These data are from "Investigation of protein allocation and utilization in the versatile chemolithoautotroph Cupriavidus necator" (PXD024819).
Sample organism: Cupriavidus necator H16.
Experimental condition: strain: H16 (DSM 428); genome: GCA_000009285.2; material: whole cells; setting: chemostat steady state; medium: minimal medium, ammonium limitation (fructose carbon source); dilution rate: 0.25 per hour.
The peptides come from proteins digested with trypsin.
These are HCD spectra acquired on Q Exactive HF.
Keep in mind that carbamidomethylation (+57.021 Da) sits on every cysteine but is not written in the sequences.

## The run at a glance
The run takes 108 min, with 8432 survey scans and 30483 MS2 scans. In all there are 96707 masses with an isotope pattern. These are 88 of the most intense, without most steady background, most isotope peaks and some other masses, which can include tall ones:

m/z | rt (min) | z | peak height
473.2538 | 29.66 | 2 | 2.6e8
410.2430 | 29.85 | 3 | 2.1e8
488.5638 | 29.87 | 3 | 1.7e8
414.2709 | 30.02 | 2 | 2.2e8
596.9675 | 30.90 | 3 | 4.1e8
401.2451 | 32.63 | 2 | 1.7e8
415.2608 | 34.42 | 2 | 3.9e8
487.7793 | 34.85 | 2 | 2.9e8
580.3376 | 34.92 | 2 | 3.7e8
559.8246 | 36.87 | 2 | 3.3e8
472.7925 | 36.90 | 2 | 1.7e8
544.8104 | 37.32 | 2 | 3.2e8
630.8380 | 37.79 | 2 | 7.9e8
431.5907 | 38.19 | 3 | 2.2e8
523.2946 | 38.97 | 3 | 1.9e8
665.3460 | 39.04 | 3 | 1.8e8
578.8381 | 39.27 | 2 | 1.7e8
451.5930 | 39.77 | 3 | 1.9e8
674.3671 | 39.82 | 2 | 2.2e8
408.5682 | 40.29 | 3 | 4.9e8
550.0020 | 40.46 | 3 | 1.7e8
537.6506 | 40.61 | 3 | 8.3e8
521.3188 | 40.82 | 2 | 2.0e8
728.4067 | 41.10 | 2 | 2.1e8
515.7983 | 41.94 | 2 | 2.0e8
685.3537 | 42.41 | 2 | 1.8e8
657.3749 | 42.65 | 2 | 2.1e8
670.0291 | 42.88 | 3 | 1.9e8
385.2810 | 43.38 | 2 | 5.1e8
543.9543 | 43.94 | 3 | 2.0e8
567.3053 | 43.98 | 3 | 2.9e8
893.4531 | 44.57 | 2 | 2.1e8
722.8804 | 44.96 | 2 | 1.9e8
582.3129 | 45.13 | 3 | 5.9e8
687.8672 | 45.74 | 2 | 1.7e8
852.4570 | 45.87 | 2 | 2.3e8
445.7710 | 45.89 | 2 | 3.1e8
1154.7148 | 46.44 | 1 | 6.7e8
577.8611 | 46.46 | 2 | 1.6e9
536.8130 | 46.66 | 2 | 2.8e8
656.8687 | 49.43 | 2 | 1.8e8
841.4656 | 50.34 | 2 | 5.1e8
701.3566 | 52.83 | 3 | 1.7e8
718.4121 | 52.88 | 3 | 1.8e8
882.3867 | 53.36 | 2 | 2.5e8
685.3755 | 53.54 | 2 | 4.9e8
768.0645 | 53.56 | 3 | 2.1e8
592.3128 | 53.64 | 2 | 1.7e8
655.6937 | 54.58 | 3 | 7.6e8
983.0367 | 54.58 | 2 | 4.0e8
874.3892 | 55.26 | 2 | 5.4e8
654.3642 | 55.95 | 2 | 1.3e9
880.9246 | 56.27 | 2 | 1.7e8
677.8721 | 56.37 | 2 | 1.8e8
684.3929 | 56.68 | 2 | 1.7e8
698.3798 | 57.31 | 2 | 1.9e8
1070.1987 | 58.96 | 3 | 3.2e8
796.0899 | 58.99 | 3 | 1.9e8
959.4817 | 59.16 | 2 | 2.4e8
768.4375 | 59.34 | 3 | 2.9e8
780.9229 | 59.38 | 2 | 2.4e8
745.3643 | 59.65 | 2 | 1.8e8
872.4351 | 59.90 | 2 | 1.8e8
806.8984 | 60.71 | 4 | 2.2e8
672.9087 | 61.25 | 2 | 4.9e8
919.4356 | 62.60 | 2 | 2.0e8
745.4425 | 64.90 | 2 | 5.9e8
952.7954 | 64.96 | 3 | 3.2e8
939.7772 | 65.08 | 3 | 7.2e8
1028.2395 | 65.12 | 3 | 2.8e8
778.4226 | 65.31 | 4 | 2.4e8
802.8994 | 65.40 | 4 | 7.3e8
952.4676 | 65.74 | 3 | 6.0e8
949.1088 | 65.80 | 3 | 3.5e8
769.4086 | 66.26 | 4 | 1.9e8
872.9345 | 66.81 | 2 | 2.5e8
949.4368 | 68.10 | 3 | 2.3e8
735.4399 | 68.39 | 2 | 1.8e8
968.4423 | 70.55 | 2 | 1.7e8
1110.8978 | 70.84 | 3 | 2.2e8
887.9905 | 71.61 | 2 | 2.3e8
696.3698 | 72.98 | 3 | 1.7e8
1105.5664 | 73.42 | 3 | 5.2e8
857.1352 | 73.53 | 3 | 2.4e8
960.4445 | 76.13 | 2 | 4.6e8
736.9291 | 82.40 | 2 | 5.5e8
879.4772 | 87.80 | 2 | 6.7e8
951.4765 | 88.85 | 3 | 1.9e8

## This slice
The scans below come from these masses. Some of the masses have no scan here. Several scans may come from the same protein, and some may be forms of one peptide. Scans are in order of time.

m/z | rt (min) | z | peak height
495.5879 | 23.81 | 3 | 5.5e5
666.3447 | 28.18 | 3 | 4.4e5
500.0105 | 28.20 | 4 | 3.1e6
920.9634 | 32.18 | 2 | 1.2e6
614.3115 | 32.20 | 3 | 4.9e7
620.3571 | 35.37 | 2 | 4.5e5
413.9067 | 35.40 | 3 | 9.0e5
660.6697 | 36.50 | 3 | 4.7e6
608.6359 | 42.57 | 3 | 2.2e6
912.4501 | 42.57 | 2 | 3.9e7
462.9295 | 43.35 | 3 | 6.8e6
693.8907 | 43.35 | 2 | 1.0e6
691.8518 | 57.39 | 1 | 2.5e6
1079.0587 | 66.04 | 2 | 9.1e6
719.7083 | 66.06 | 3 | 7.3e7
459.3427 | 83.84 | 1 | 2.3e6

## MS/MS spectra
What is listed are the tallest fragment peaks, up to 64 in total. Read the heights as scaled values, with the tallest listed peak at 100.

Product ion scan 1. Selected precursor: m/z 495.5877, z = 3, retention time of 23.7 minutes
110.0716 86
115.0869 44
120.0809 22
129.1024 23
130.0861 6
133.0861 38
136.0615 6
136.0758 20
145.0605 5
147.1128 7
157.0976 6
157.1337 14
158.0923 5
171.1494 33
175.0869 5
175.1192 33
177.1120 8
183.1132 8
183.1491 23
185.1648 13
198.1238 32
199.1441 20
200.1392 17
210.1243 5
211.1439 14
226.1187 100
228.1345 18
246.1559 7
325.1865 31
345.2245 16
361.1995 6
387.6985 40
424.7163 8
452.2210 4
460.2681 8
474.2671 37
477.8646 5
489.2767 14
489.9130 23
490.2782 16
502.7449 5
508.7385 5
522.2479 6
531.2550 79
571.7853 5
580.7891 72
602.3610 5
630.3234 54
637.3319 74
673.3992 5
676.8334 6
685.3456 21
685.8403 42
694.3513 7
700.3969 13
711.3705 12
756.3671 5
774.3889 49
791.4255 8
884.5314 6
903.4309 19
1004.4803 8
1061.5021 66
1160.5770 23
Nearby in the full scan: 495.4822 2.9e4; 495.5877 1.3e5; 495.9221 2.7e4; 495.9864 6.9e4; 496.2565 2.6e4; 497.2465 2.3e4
Fragment matches: 175.1192 y1 +R, 246.1559 y2 +A, 345.2245 y3 +V, 474.2671 y4 +E, 637.3319 y5 +Y, 774.3889 y6 +H, 387.6985 y6²⁺, 903.4309 y7 +E, 452.2210 y7²⁺, 1004.4803 y8 +T, 502.7449 y8²⁺, 1061.5021 y9 +G, 531.2550 y9²⁺, 1160.5770 y10 +V, 580.7891 y10²⁺, 630.3234 y11²⁺ +V, 694.3513 y12²⁺ +Q, 226.1187 b2 +PQ, 325.1865 b3 +V, 711.3705 b7, 424.7163 b8²⁺ +H, 158.0923 y1-NH3, 522.2479 y9-H2O²⁺, 571.7853 y10-H2O²⁺, 685.3456 y12-H2O²⁺, 685.8403 y12-NH3²⁺, 198.1238 a2, 489.9130 precursor-NH3³⁺, 129.1024 internal-VG-CO, 157.0976 internal-VG, 171.1494 internal-VV-CO, 199.1441 internal-VV, 200.1392 internal-QV-CO, 228.1345 internal-QV, 110.0716 immonium H, 136.0758 immonium Y
Plausible peptides:
#1 PQVVGTEHYEVAR - secure, 99%
Protein: ATP synthase subunit beta (atpD, Q0K5M7)

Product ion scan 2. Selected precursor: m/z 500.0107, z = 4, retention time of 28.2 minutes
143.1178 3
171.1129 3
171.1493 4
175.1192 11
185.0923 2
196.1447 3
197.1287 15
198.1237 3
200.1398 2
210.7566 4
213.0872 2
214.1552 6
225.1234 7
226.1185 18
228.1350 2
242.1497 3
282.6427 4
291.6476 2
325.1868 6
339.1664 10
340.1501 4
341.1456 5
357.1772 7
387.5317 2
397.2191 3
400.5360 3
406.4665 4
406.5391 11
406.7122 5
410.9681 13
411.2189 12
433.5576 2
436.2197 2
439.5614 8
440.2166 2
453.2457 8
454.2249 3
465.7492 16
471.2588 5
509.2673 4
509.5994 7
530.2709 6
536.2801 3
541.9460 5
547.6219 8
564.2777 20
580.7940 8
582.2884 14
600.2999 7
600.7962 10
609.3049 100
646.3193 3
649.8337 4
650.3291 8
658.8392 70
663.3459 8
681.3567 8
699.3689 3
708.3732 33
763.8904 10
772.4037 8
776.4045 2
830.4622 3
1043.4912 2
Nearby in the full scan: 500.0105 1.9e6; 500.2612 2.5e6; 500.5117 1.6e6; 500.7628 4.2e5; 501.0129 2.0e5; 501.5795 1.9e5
Fragment matches: 175.1192 y1 +R, 397.2191 y6²⁺, 465.7492 y7²⁺ +H, 530.2709 y8²⁺ +E, 580.7940 y9²⁺ +T, 387.5317 y9³⁺, 609.3049 y10²⁺ +G, 406.5391 y10³⁺, 658.8392 y11²⁺ +V, 439.5614 y11³⁺, 708.3732 y12²⁺ +V, 772.4037 y13²⁺ +Q, 547.6219 y14³⁺ +P, 410.9681 y14⁴⁺, 242.1497 b2 +QL, 357.1772 b3 +D, 454.2249 b4 +P, 582.2884 b5 +Q, 681.3567 b6 +V, 776.4045 y6-NH3, 600.2999 y10-H2O²⁺, 600.7962 y10-NH3²⁺, 649.8337 y11-H2O²⁺, 650.3291 y11-NH3²⁺, 699.3689 y12-H2O²⁺, 763.8904 y13-NH3²⁺, 225.1234 b2-NH3, 339.1664 b3-H2O, 340.1501 b3-NH3, 436.2197 b4-H2O, 564.2777 b5-H2O, 663.3459 b6-H2O, 214.1552 a2, 143.1178 internal-VA-CO, 171.1129 internal-VA, 185.0923 internal-DP-CO, 198.1237 internal-PQ-CO, 200.1398 internal-QV-CO, 213.0872 internal-DP, 226.1185 internal-PQ, 228.1350 internal-QV, 325.1868 internal-PQV, 341.1456 internal-DPQ, 440.2166 internal-DPQV, 411.2189 y14⁴⁺ isotope
Plausible peptides:
#1 QLDPQVVGTEHYEVARR - secure, 99%
Protein: ATP synthase subunit beta (atpD, Q0K5M7)

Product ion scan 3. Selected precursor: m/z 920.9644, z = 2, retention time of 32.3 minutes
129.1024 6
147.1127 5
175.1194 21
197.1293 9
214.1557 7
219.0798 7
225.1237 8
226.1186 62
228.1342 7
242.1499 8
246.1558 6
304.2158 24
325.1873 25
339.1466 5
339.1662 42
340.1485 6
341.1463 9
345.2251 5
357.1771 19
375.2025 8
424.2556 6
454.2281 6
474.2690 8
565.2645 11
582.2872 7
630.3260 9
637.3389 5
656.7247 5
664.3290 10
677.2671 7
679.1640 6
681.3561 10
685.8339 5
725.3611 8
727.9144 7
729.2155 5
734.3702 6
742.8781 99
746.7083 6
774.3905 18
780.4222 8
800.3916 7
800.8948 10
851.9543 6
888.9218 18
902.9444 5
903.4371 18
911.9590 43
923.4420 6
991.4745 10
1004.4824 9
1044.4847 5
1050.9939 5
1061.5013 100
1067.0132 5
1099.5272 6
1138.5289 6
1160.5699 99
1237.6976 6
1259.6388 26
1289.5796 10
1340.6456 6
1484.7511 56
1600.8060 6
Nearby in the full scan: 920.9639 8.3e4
Against scan 2, this peptide measures about 156.10 Da lighter. Recurring here: scan 2's b2, b3, b4, b5, b6 and y1. Shifted by that mass, divided by the ion's charge: that scan's y12²⁺ to 630.3260 (y11²⁺ here).
Fragment matches: 175.1194 y1 +R, 246.1558 y2 +A, 345.2251 y3 +V, 474.2690 y4 +E, 774.3905 y6 +HY, 903.4371 y7 +E, 1004.4824 y8 +T, 1061.5013 y9 +G, 1160.5699 y10 +V, 1259.6388 y11 +V, 630.3260 y11²⁺, 1484.7511 y13 +PQ, 742.8781 y13²⁺, 800.3916 y14²⁺ +D, 242.1499 b2 +QL, 357.1771 b3 +D, 454.2281 b4 +P, 582.2872 b5 +Q, 681.3561 b6 +V, 780.4222 b7 +V, 1044.4847 y9-NH3, 685.8339 y12-NH3²⁺, 734.3702 y13-NH3²⁺, 225.1237 b2-NH3, 339.1662 b3-H2O, 340.1485 b3-NH3, 565.2645 b5-NH3, 664.3290 b6-NH3, 214.1557 a2, 911.9590 precursor-H2O²⁺, 226.1186 internal-PQ, 228.1342 internal-QV, 325.1873 internal-PQV, 341.1463 internal-DPQ, 424.2556 internal-PQVV, 800.8948 y14²⁺ isotope
Plausible peptides:
#1 QLDPQVVGTEHYEVAR - secure, 99%
Protein: ATP synthase subunit beta (atpD, Q0K5M7)

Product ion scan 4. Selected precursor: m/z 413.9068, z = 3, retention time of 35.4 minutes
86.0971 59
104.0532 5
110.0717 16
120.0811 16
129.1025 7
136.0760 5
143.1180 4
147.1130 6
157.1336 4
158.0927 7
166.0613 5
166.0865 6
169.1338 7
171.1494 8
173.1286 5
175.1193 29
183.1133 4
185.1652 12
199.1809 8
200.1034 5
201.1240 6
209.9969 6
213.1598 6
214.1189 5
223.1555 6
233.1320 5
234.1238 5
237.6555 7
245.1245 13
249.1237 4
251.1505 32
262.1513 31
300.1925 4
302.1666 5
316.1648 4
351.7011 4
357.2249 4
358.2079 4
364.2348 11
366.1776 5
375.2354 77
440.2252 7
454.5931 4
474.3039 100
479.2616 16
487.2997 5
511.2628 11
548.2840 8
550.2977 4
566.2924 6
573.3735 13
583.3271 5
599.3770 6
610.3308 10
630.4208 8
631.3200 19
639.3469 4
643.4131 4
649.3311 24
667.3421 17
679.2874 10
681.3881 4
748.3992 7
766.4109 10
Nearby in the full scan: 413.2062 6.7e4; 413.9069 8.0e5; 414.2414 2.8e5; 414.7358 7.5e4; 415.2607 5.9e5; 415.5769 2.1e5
Fragment matches: 175.1193 y1 +R, 262.1513 y2 +S, 375.2354 y3 +L, 474.3039 y4 +V, 237.6555 y4²⁺, 573.3735 y5 +V, 251.1505 b2 +LH, 364.2348 b3 +L, 479.2616 b4 +D, 566.2924 b5 +S, 667.3421 b6 +T, 766.4109 b7 +V, 158.0927 y1-NH3, 245.1245 y2-NH3, 357.2249 y3-H2O, 358.2079 y3-NH3, 548.2840 b5-H2O, 649.3311 b6-H2O, 748.3992 b7-H2O, 223.1555 a2, 639.3469 a6, 173.1286 internal-TV-CO, 183.1133 internal-TV-H2O, 185.1652 internal-VL-CO, 201.1240 internal-TV, 213.1598 internal-VL, 300.1925 internal-TVV, 366.1776 internal-HLD, 86.0971 immonium L/I, 110.0717 immonium H
Plausible peptides:
#1 LHLDSTVVLSR - secure, 99%
Protein: ATP synthase subunit beta (atpD, Q0K5M7)

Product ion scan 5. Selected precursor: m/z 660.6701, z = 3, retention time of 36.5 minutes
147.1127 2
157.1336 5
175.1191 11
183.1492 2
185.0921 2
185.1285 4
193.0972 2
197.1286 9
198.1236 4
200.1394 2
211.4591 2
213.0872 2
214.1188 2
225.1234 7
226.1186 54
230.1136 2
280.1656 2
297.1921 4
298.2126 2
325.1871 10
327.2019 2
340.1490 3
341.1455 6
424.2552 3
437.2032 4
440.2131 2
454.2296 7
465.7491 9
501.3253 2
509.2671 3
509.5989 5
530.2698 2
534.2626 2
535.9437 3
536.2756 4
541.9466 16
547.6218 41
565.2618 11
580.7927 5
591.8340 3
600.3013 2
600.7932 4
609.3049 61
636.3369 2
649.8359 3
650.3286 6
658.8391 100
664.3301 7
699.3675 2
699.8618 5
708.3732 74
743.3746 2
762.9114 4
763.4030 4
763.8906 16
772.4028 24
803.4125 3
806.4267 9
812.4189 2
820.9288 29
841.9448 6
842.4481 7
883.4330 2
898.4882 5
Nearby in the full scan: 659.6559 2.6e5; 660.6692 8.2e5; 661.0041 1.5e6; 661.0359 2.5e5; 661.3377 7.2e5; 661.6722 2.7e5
Compared with scan 2, this peptide measures about 17.03 Da lighter. Shared peaks include scan 2's y7²⁺, y8²⁺, y9²⁺, y10²⁺, y11²⁺, y12²⁺, y13²⁺ and y14³⁺. Shifted by that mass: scan 2's b2 to 225.1234, b3 to 340.1490, b4 to 437.2032, b5 to 565.2618, b6 to 664.3301.
Fragment matches: 175.1191 y1 +R, 501.3253 y4 +VAR, 465.7491 y7²⁺ +HYE, 530.2698 y8²⁺ +E, 580.7927 y9²⁺ +T, 609.3049 y10²⁺ +G, 658.8391 y11²⁺ +V, 708.3732 y12²⁺ +V, 772.4028 y13²⁺ +Q, 820.9288 y14²⁺ +P, 547.6218 y14³⁺, 225.1234 b2 +(-17.03)-QL, 340.1490 b3 +D, 437.2032 b4 +P, 565.2618 b5 +Q, 664.3301 b6 +V, 763.4030 b7 +V, 600.3013 y10-H2O²⁺, 600.7932 y10-NH3²⁺, 649.8359 y11-H2O²⁺, 650.3286 y11-NH3²⁺, 699.3675 y12-H2O²⁺, 699.8618 y12-NH3²⁺, 763.8906 y13-NH3²⁺, 812.4189 y14-NH3²⁺, 197.1286 a2, 636.3369 a6, 185.0921 internal-DP-CO, 198.1236 internal-PQ-CO, 213.0872 internal-DP, 226.1186 internal-PQ, 325.1871 internal-PQV, 327.2019 internal-QVV, 341.1455 internal-DPQ, 424.2552 internal-PQVV, 440.2131 internal-DPQV, 454.2296 internal-LDPQ
Plausible peptides:
#1 (-17.03)-QLDPQVVGTEHYEVARR - secure, 99%
Protein: ATP synthase subunit beta (atpD, Q0K5M7)

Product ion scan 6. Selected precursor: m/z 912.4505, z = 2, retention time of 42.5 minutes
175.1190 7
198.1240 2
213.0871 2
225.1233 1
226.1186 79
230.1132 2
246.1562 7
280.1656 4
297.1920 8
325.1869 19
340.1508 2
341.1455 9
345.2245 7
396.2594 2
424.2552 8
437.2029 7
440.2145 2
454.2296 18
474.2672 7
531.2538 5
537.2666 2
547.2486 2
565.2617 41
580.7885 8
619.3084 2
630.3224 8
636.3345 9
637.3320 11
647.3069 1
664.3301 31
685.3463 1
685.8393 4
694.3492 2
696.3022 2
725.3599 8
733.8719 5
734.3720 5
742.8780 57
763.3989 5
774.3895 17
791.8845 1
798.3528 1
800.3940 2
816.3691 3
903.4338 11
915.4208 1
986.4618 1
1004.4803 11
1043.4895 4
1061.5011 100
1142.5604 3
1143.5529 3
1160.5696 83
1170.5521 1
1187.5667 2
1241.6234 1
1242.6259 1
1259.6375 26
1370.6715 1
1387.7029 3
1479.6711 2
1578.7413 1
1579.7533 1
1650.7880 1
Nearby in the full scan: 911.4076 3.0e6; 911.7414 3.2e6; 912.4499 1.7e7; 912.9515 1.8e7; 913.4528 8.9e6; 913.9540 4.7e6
Compared with scan 3, the neutral mass is about 17.03 Da lighter. Recurring here: scan 3's y7, y8, y9, y10, y11, y11²⁺, y13²⁺ and y14²⁺. Moved by the same mass: that scan's b2 to 225.1233, b3 to 340.1508, b4 to 437.2029, b5 to 565.2617, b6 to 664.3301.
Fragment matches: 175.1190 y1 +R, 246.1562 y2 +A, 345.2245 y3 +V, 474.2672 y4 +E, 637.3320 y5 +Y, 774.3895 y6 +H, 903.4338 y7 +E, 1004.4803 y8 +T, 1061.5011 y9 +G, 531.2538 y9²⁺, 1160.5696 y10 +V, 580.7885 y10²⁺, 1259.6375 y11 +V, 630.3224 y11²⁺, 1387.7029 y12 +Q, 694.3492 y12²⁺, 742.8780 y13²⁺ +P, 800.3940 y14²⁺ +D, 225.1233 b2 +(-17.03)-QL, 340.1508 b3 +D, 437.2029 b4 +P, 565.2617 b5 +Q, 664.3301 b6 +V, 763.3989 b7 +V, 1187.5667 b11, 1479.6711 b13 +YE, 1578.7413 b14 +V, 986.4618 y8-H2O, 1043.4895 y9-H2O, 1142.5604 y10-H2O, 1143.5529 y10-NH3, 1241.6234 y11-H2O, 1370.6715 y12-NH3, 685.3463 y12-H2O²⁺, 685.8393 y12-NH3²⁺, 733.8719 y13-H2O²⁺, 734.3720 y13-NH3²⁺, 791.8845 y14-NH3²⁺, 547.2486 b5-H2O, 647.3069 b6-NH3, 1170.5521 b11-NH3, 537.2666 a5, 636.3345 a6, 198.1240 internal-PQ-CO, 213.0871 internal-DP, 226.1186 internal-PQ, 325.1869 internal-PQV, 341.1455 internal-DPQ, 424.2552 internal-PQVV, 440.2145 internal-DPQV, 454.2296 internal-LDPQ, 1242.6259 y11-H2O isotope, 1579.7533 b14 isotope
Plausible peptides:
#1 (-17.03)-QLDPQVVGTEHYEVAR - secure, 99%
Protein: ATP synthase subunit beta (atpD, Q0K5M7)

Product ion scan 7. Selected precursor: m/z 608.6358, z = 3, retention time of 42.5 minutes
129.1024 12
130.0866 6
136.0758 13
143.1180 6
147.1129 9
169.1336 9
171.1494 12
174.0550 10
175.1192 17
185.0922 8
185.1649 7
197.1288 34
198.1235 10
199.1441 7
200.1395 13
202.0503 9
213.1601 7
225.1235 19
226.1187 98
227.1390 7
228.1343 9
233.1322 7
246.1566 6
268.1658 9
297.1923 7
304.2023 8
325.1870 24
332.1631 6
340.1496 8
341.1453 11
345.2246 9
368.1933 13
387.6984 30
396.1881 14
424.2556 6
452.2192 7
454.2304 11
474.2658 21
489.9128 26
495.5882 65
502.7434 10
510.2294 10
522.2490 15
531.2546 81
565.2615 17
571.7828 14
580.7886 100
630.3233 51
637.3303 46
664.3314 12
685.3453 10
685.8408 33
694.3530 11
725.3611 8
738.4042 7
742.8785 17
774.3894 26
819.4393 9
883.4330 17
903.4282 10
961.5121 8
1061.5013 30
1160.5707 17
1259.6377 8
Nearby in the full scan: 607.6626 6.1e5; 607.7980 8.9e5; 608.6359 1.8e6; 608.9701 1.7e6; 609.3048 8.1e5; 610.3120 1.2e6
The same neutral mass as scan 6, at another charge and at about the same time. Recurring here: that scan's y9, y9²⁺, y10, y10²⁺, y11, y11²⁺, y12²⁺ and y13²⁺.
Fragment matches: 175.1192 y1 +R, 246.1566 y2 +A, 345.2246 y3 +V, 474.2658 y4 +E, 637.3303 y5 +Y, 774.3894 y6 +H, 387.6984 y6²⁺, 903.4282 y7 +E, 452.2192 y7²⁺, 502.7434 y8²⁺ +T, 1061.5013 y9 +G, 531.2546 y9²⁺, 1160.5707 y10 +V, 580.7886 y10²⁺, 1259.6377 y11 +V, 630.3233 y11²⁺, 694.3530 y12²⁺ +Q, 742.8785 y13²⁺ +P, 495.5882 y13³⁺, 225.1235 b2 +(-17.03)-QL, 340.1496 b3 +D, 565.2615 b5 +PQ, 664.3314 b6 +V, 522.2490 y9-H2O²⁺, 571.7828 y10-H2O²⁺, 685.3453 y12-H2O²⁺, 685.8408 y12-NH3²⁺, 197.1288 a2, 171.1494 internal-VV-CO, 198.1235 internal-PQ-CO, 199.1441 internal-VV, 200.1395 internal-QV-CO, 226.1187 internal-PQ, 228.1343 internal-QV, 325.1870 internal-PQV, 341.1453 internal-DPQ, 424.2556 internal-PQVV, 454.2304 internal-LDPQ, 136.0758 immonium Y
Plausible peptides:
#1 (-17.03)-QLDPQVVGTEHYEVAR - secure, 99%
Protein: ATP synthase subunit beta (atpD, Q0K5M7)

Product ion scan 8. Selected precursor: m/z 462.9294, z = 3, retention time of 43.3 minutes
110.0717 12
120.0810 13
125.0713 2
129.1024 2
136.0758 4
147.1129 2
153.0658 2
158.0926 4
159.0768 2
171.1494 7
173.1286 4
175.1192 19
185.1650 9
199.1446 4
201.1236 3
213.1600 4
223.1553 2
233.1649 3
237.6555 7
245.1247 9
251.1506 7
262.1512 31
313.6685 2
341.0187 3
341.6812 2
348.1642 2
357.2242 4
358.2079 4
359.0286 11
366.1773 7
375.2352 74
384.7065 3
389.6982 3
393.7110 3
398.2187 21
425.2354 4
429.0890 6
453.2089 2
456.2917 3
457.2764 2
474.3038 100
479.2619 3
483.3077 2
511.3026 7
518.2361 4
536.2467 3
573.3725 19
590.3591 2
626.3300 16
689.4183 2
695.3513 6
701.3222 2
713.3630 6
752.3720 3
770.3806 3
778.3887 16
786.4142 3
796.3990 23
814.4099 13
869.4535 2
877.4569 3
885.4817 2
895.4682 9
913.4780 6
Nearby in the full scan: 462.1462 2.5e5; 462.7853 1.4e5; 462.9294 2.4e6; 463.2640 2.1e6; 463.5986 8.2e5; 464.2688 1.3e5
Relative to scan 4, the neutral mass is about 147.07 Da heavier. The peaks in common include scan 4's y1, y2, y3, y4, y4²⁺ and y5. Shifted by that mass: that scan's b2 to 398.2187 (b3 here), b3 to 511.3026 (b4 here), b4 to 626.3300 (b5 here), b5 to 713.3630 (b6 here), b6 to 814.4099 (b7 here).
Fragment matches: 175.1192 y1 +R, 262.1512 y2 +S, 375.2352 y3 +L, 474.3038 y4 +V, 237.6555 y4²⁺, 573.3725 y5 +V, 398.2187 b3 +FLH, 511.3026 b4 +L, 626.3300 b5 +D, 313.6685 b5²⁺, 713.3630 b6 +S, 814.4099 b7 +T, 913.4780 b8 +V, 158.0926 y1-NH3, 245.1247 y2-NH3, 357.2242 y3-H2O, 358.2079 y3-NH3, 456.2917 y4-H2O, 457.2764 y4-NH3, 695.3513 b6-H2O, 796.3990 b7-H2O, 895.4682 b8-H2O, 233.1649 a2, 483.3077 a4, 786.4142 a7, 885.4817 a8, 171.1494 internal-VV-CO, 173.1286 internal-TV-CO, 185.1650 internal-VL-CO, 199.1446 internal-VV, 201.1236 internal-TV, 213.1600 internal-VL, 223.1553 internal-LH-CO, 251.1506 internal-LH, 366.1773 internal-HLD, 453.2089 internal-HLDS, 479.2619 internal-LHLD, 110.0717 immonium H, 120.0810 immonium F
Plausible peptides:
#1 FLHLDSTVVLSR - secure, 99%
Protein: ATP synthase subunit beta (atpD, Q0K5M7)

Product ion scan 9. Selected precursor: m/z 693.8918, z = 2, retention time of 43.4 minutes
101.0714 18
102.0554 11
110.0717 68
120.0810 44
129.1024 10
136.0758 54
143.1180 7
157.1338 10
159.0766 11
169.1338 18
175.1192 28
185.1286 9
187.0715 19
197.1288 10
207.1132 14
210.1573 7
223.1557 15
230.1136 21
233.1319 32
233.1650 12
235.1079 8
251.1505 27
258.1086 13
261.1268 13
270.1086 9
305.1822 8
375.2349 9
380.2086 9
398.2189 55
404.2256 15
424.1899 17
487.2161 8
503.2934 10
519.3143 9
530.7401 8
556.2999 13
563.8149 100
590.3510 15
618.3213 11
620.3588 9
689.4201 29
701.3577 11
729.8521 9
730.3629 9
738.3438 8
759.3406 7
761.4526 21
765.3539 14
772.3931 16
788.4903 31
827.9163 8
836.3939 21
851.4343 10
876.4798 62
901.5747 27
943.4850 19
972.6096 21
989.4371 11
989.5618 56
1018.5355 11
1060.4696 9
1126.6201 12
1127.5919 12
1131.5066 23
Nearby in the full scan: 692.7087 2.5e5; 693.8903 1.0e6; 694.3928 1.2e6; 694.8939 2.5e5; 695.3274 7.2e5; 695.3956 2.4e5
Same neutral mass as scan 8, at another charge and at about the same time. Recurring here: that scan's b3, y1 and y3.
Fragment matches: 175.1192 y1 +R, 375.2349 y3 +LS, 761.4526 y7, 876.4798 y8 +D, 989.5618 y9 +L, 1126.6201 y10 +H, 563.8149 y10²⁺, 620.3588 y11²⁺ +L, 398.2189 b3 +FLH, 380.2086 b3-H2O, 233.1650 a2, 110.0717 immonium H, 120.0810 immonium F
Plausible peptides:
#1 FLHLDSTVVLSR - secure, 99%
Protein: ATP synthase subunit beta (atpD, Q0K5M7)

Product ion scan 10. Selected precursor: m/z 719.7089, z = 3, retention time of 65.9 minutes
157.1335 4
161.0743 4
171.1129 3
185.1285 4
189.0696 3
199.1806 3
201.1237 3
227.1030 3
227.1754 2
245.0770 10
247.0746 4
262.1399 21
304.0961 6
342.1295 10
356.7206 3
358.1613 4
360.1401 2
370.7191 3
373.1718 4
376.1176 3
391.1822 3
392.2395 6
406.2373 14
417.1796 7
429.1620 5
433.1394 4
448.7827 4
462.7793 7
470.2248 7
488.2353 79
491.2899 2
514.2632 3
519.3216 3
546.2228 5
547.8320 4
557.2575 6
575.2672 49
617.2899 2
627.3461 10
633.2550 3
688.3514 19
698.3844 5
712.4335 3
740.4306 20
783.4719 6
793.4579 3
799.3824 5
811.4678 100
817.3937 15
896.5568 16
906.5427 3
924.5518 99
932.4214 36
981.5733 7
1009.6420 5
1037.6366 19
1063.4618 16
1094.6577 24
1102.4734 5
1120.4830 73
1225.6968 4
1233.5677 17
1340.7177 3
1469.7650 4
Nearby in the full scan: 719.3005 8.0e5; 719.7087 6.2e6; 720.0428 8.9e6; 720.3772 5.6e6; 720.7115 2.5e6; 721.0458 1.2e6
Fragment matches: 262.1399 y2 +DK, 391.1822 y3 +E, 488.2353 y4 +P, 575.2672 y5 +S, 688.3514 y6 +L, 817.3937 y7 +E, 932.4214 y8 +D, 1063.4618 y9 +M, 1120.4830 y10 +G, 1233.5677 y11 +L, 617.2899 y11²⁺, 514.2632 b4, 627.3461 b5 +I, 740.4306 b6 +I, 370.7191 b6²⁺, 811.4678 b7 +A, 406.2373 b7²⁺, 924.5518 b8 +I, 462.7793 b8²⁺, 1037.6366 b9 +L, 519.3216 b9²⁺, 1094.6577 b10 +G, 547.8320 b10²⁺, 1225.6968 b11 +M, 1340.7177 b12 +D, 1469.7650 b13 +E, 373.1718 y3-H2O, 470.2248 y4-H2O, 557.2575 y5-H2O, 799.3824 y7-H2O, 1102.4734 y10-H2O, 793.4579 b7-H2O, 906.5427 b8-H2O, 712.4335 a6, 783.4719 a7, 896.5568 a8, 1009.6420 a9, 157.1335 internal-IA-CO, 161.0743 internal-GM-CO, 171.1129 internal-LG, 185.1285 internal-IA, 189.0696 internal-GM, 199.1806 internal-II-CO, 201.1237 internal-LS, 227.1030 internal-PE, 227.1754 internal-II, 245.0770 internal-DE, 247.0746 internal-MD, 304.0961 internal-GMD, 342.1295 internal-PED, 358.1613 internal-DEL, 376.1176 internal-MDE, 417.1796 internal-LGMD, 429.1620 internal-SPED, 433.1394 internal-GMDE
Plausible peptides:
#1 ELRDIIAILGMDELSPEDK - secure, 99%
Protein: ATP synthase subunit beta (atpD, Q0K5M7)

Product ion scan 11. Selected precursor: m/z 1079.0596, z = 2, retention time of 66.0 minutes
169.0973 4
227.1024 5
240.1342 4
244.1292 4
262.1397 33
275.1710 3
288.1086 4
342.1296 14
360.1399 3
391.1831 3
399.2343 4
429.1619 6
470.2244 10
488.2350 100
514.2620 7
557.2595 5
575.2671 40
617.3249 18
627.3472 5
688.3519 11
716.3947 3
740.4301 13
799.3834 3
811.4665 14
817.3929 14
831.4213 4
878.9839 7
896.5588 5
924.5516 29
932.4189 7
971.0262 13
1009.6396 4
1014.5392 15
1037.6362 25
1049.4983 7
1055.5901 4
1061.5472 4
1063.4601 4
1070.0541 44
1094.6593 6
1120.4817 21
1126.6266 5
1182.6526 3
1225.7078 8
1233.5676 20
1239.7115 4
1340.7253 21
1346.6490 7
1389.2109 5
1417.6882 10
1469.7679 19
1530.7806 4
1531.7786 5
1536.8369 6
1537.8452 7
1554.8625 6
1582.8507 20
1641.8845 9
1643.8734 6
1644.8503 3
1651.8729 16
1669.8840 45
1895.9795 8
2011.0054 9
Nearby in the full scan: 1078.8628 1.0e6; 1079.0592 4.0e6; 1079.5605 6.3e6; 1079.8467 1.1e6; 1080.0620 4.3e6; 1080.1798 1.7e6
Same neutral mass as scan 10, in a different charge state and at about the same time. The peaks in common include that scan's y4, y5, y6, y7, y8, y9, y10 and y11.
Fragment matches: 262.1397 y2 +DK, 391.1831 y3 +E, 488.2350 y4 +P, 575.2671 y5 +S, 688.3519 y6 +L, 817.3929 y7 +E, 932.4189 y8 +D, 1063.4601 y9 +M, 1120.4817 y10 +G, 1233.5676 y11 +L, 1346.6490 y12 +I, 1417.6882 y13 +A, 1530.7806 y14 +I, 1014.5392 y18²⁺, 399.2343 b3 +ELR, 514.2620 b4 +D, 627.3472 b5 +I, 740.4301 b6 +I, 811.4665 b7 +A, 924.5516 b8 +I, 1037.6362 b9 +L, 1094.6593 b10 +G, 1225.7078 b11 +M, 1340.7253 b12 +D, 1469.7679 b13 +E, 1582.8507 b14 +L, 1669.8840 b15 +S, 1895.9795 b17 +PE, 2011.0054 b18 +D, 244.1292 y2-H2O, 470.2244 y4-H2O, 557.2595 y5-H2O, 799.3834 y7-H2O, 1651.8729 b15-H2O, 896.5588 a8, 1009.6396 a9, 1554.8625 a14, 1641.8845 a15, 1070.0541 precursor-H2O²⁺, 227.1024 internal-PE, 342.1296 internal-PED, 429.1619 internal-SPED, 1531.7786 y14 isotope
Plausible peptides:
#1 ELRDIIAILGMDELSPEDK - secure, 99%
Protein: ATP synthase subunit beta (atpD, Q0K5M7)

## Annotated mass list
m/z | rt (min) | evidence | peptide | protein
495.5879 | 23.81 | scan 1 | PQVVGTEHYEVAR | atpD
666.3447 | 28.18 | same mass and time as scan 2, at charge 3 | QLDPQVVGTEHYEVARR | atpD
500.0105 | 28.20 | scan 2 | QLDPQVVGTEHYEVARR | atpD
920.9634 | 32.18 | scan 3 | QLDPQVVGTEHYEVAR | atpD
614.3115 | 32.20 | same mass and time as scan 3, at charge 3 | QLDPQVVGTEHYEVAR | atpD
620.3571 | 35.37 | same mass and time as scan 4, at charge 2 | LHLDSTVVLSR | atpD
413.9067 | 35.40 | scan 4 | LHLDSTVVLSR | atpD
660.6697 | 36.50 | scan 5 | (-17.03)-QLDPQVVGTEHYEVARR | atpD
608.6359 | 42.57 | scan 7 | (-17.03)-QLDPQVVGTEHYEVAR | atpD
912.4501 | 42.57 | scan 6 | (-17.03)-QLDPQVVGTEHYEVAR | atpD
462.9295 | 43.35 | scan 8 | FLHLDSTVVLSR | atpD
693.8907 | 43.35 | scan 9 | FLHLDSTVVLSR | atpD
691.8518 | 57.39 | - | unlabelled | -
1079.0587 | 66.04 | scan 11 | ELRDIIAILGMDELSPEDK | atpD
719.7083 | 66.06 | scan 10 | ELRDIIAILGMDELSPEDK | atpD
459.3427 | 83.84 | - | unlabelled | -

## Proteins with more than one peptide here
- Scans 1, 2, 3, 4, 5, 6, 7, 8, 9, 10 and 11: 6 peptides of ATP synthase subunit beta (atpD, Q0K5M7). These scans cover residues 319-330, 350-366 and 376-394 of its 467 residues.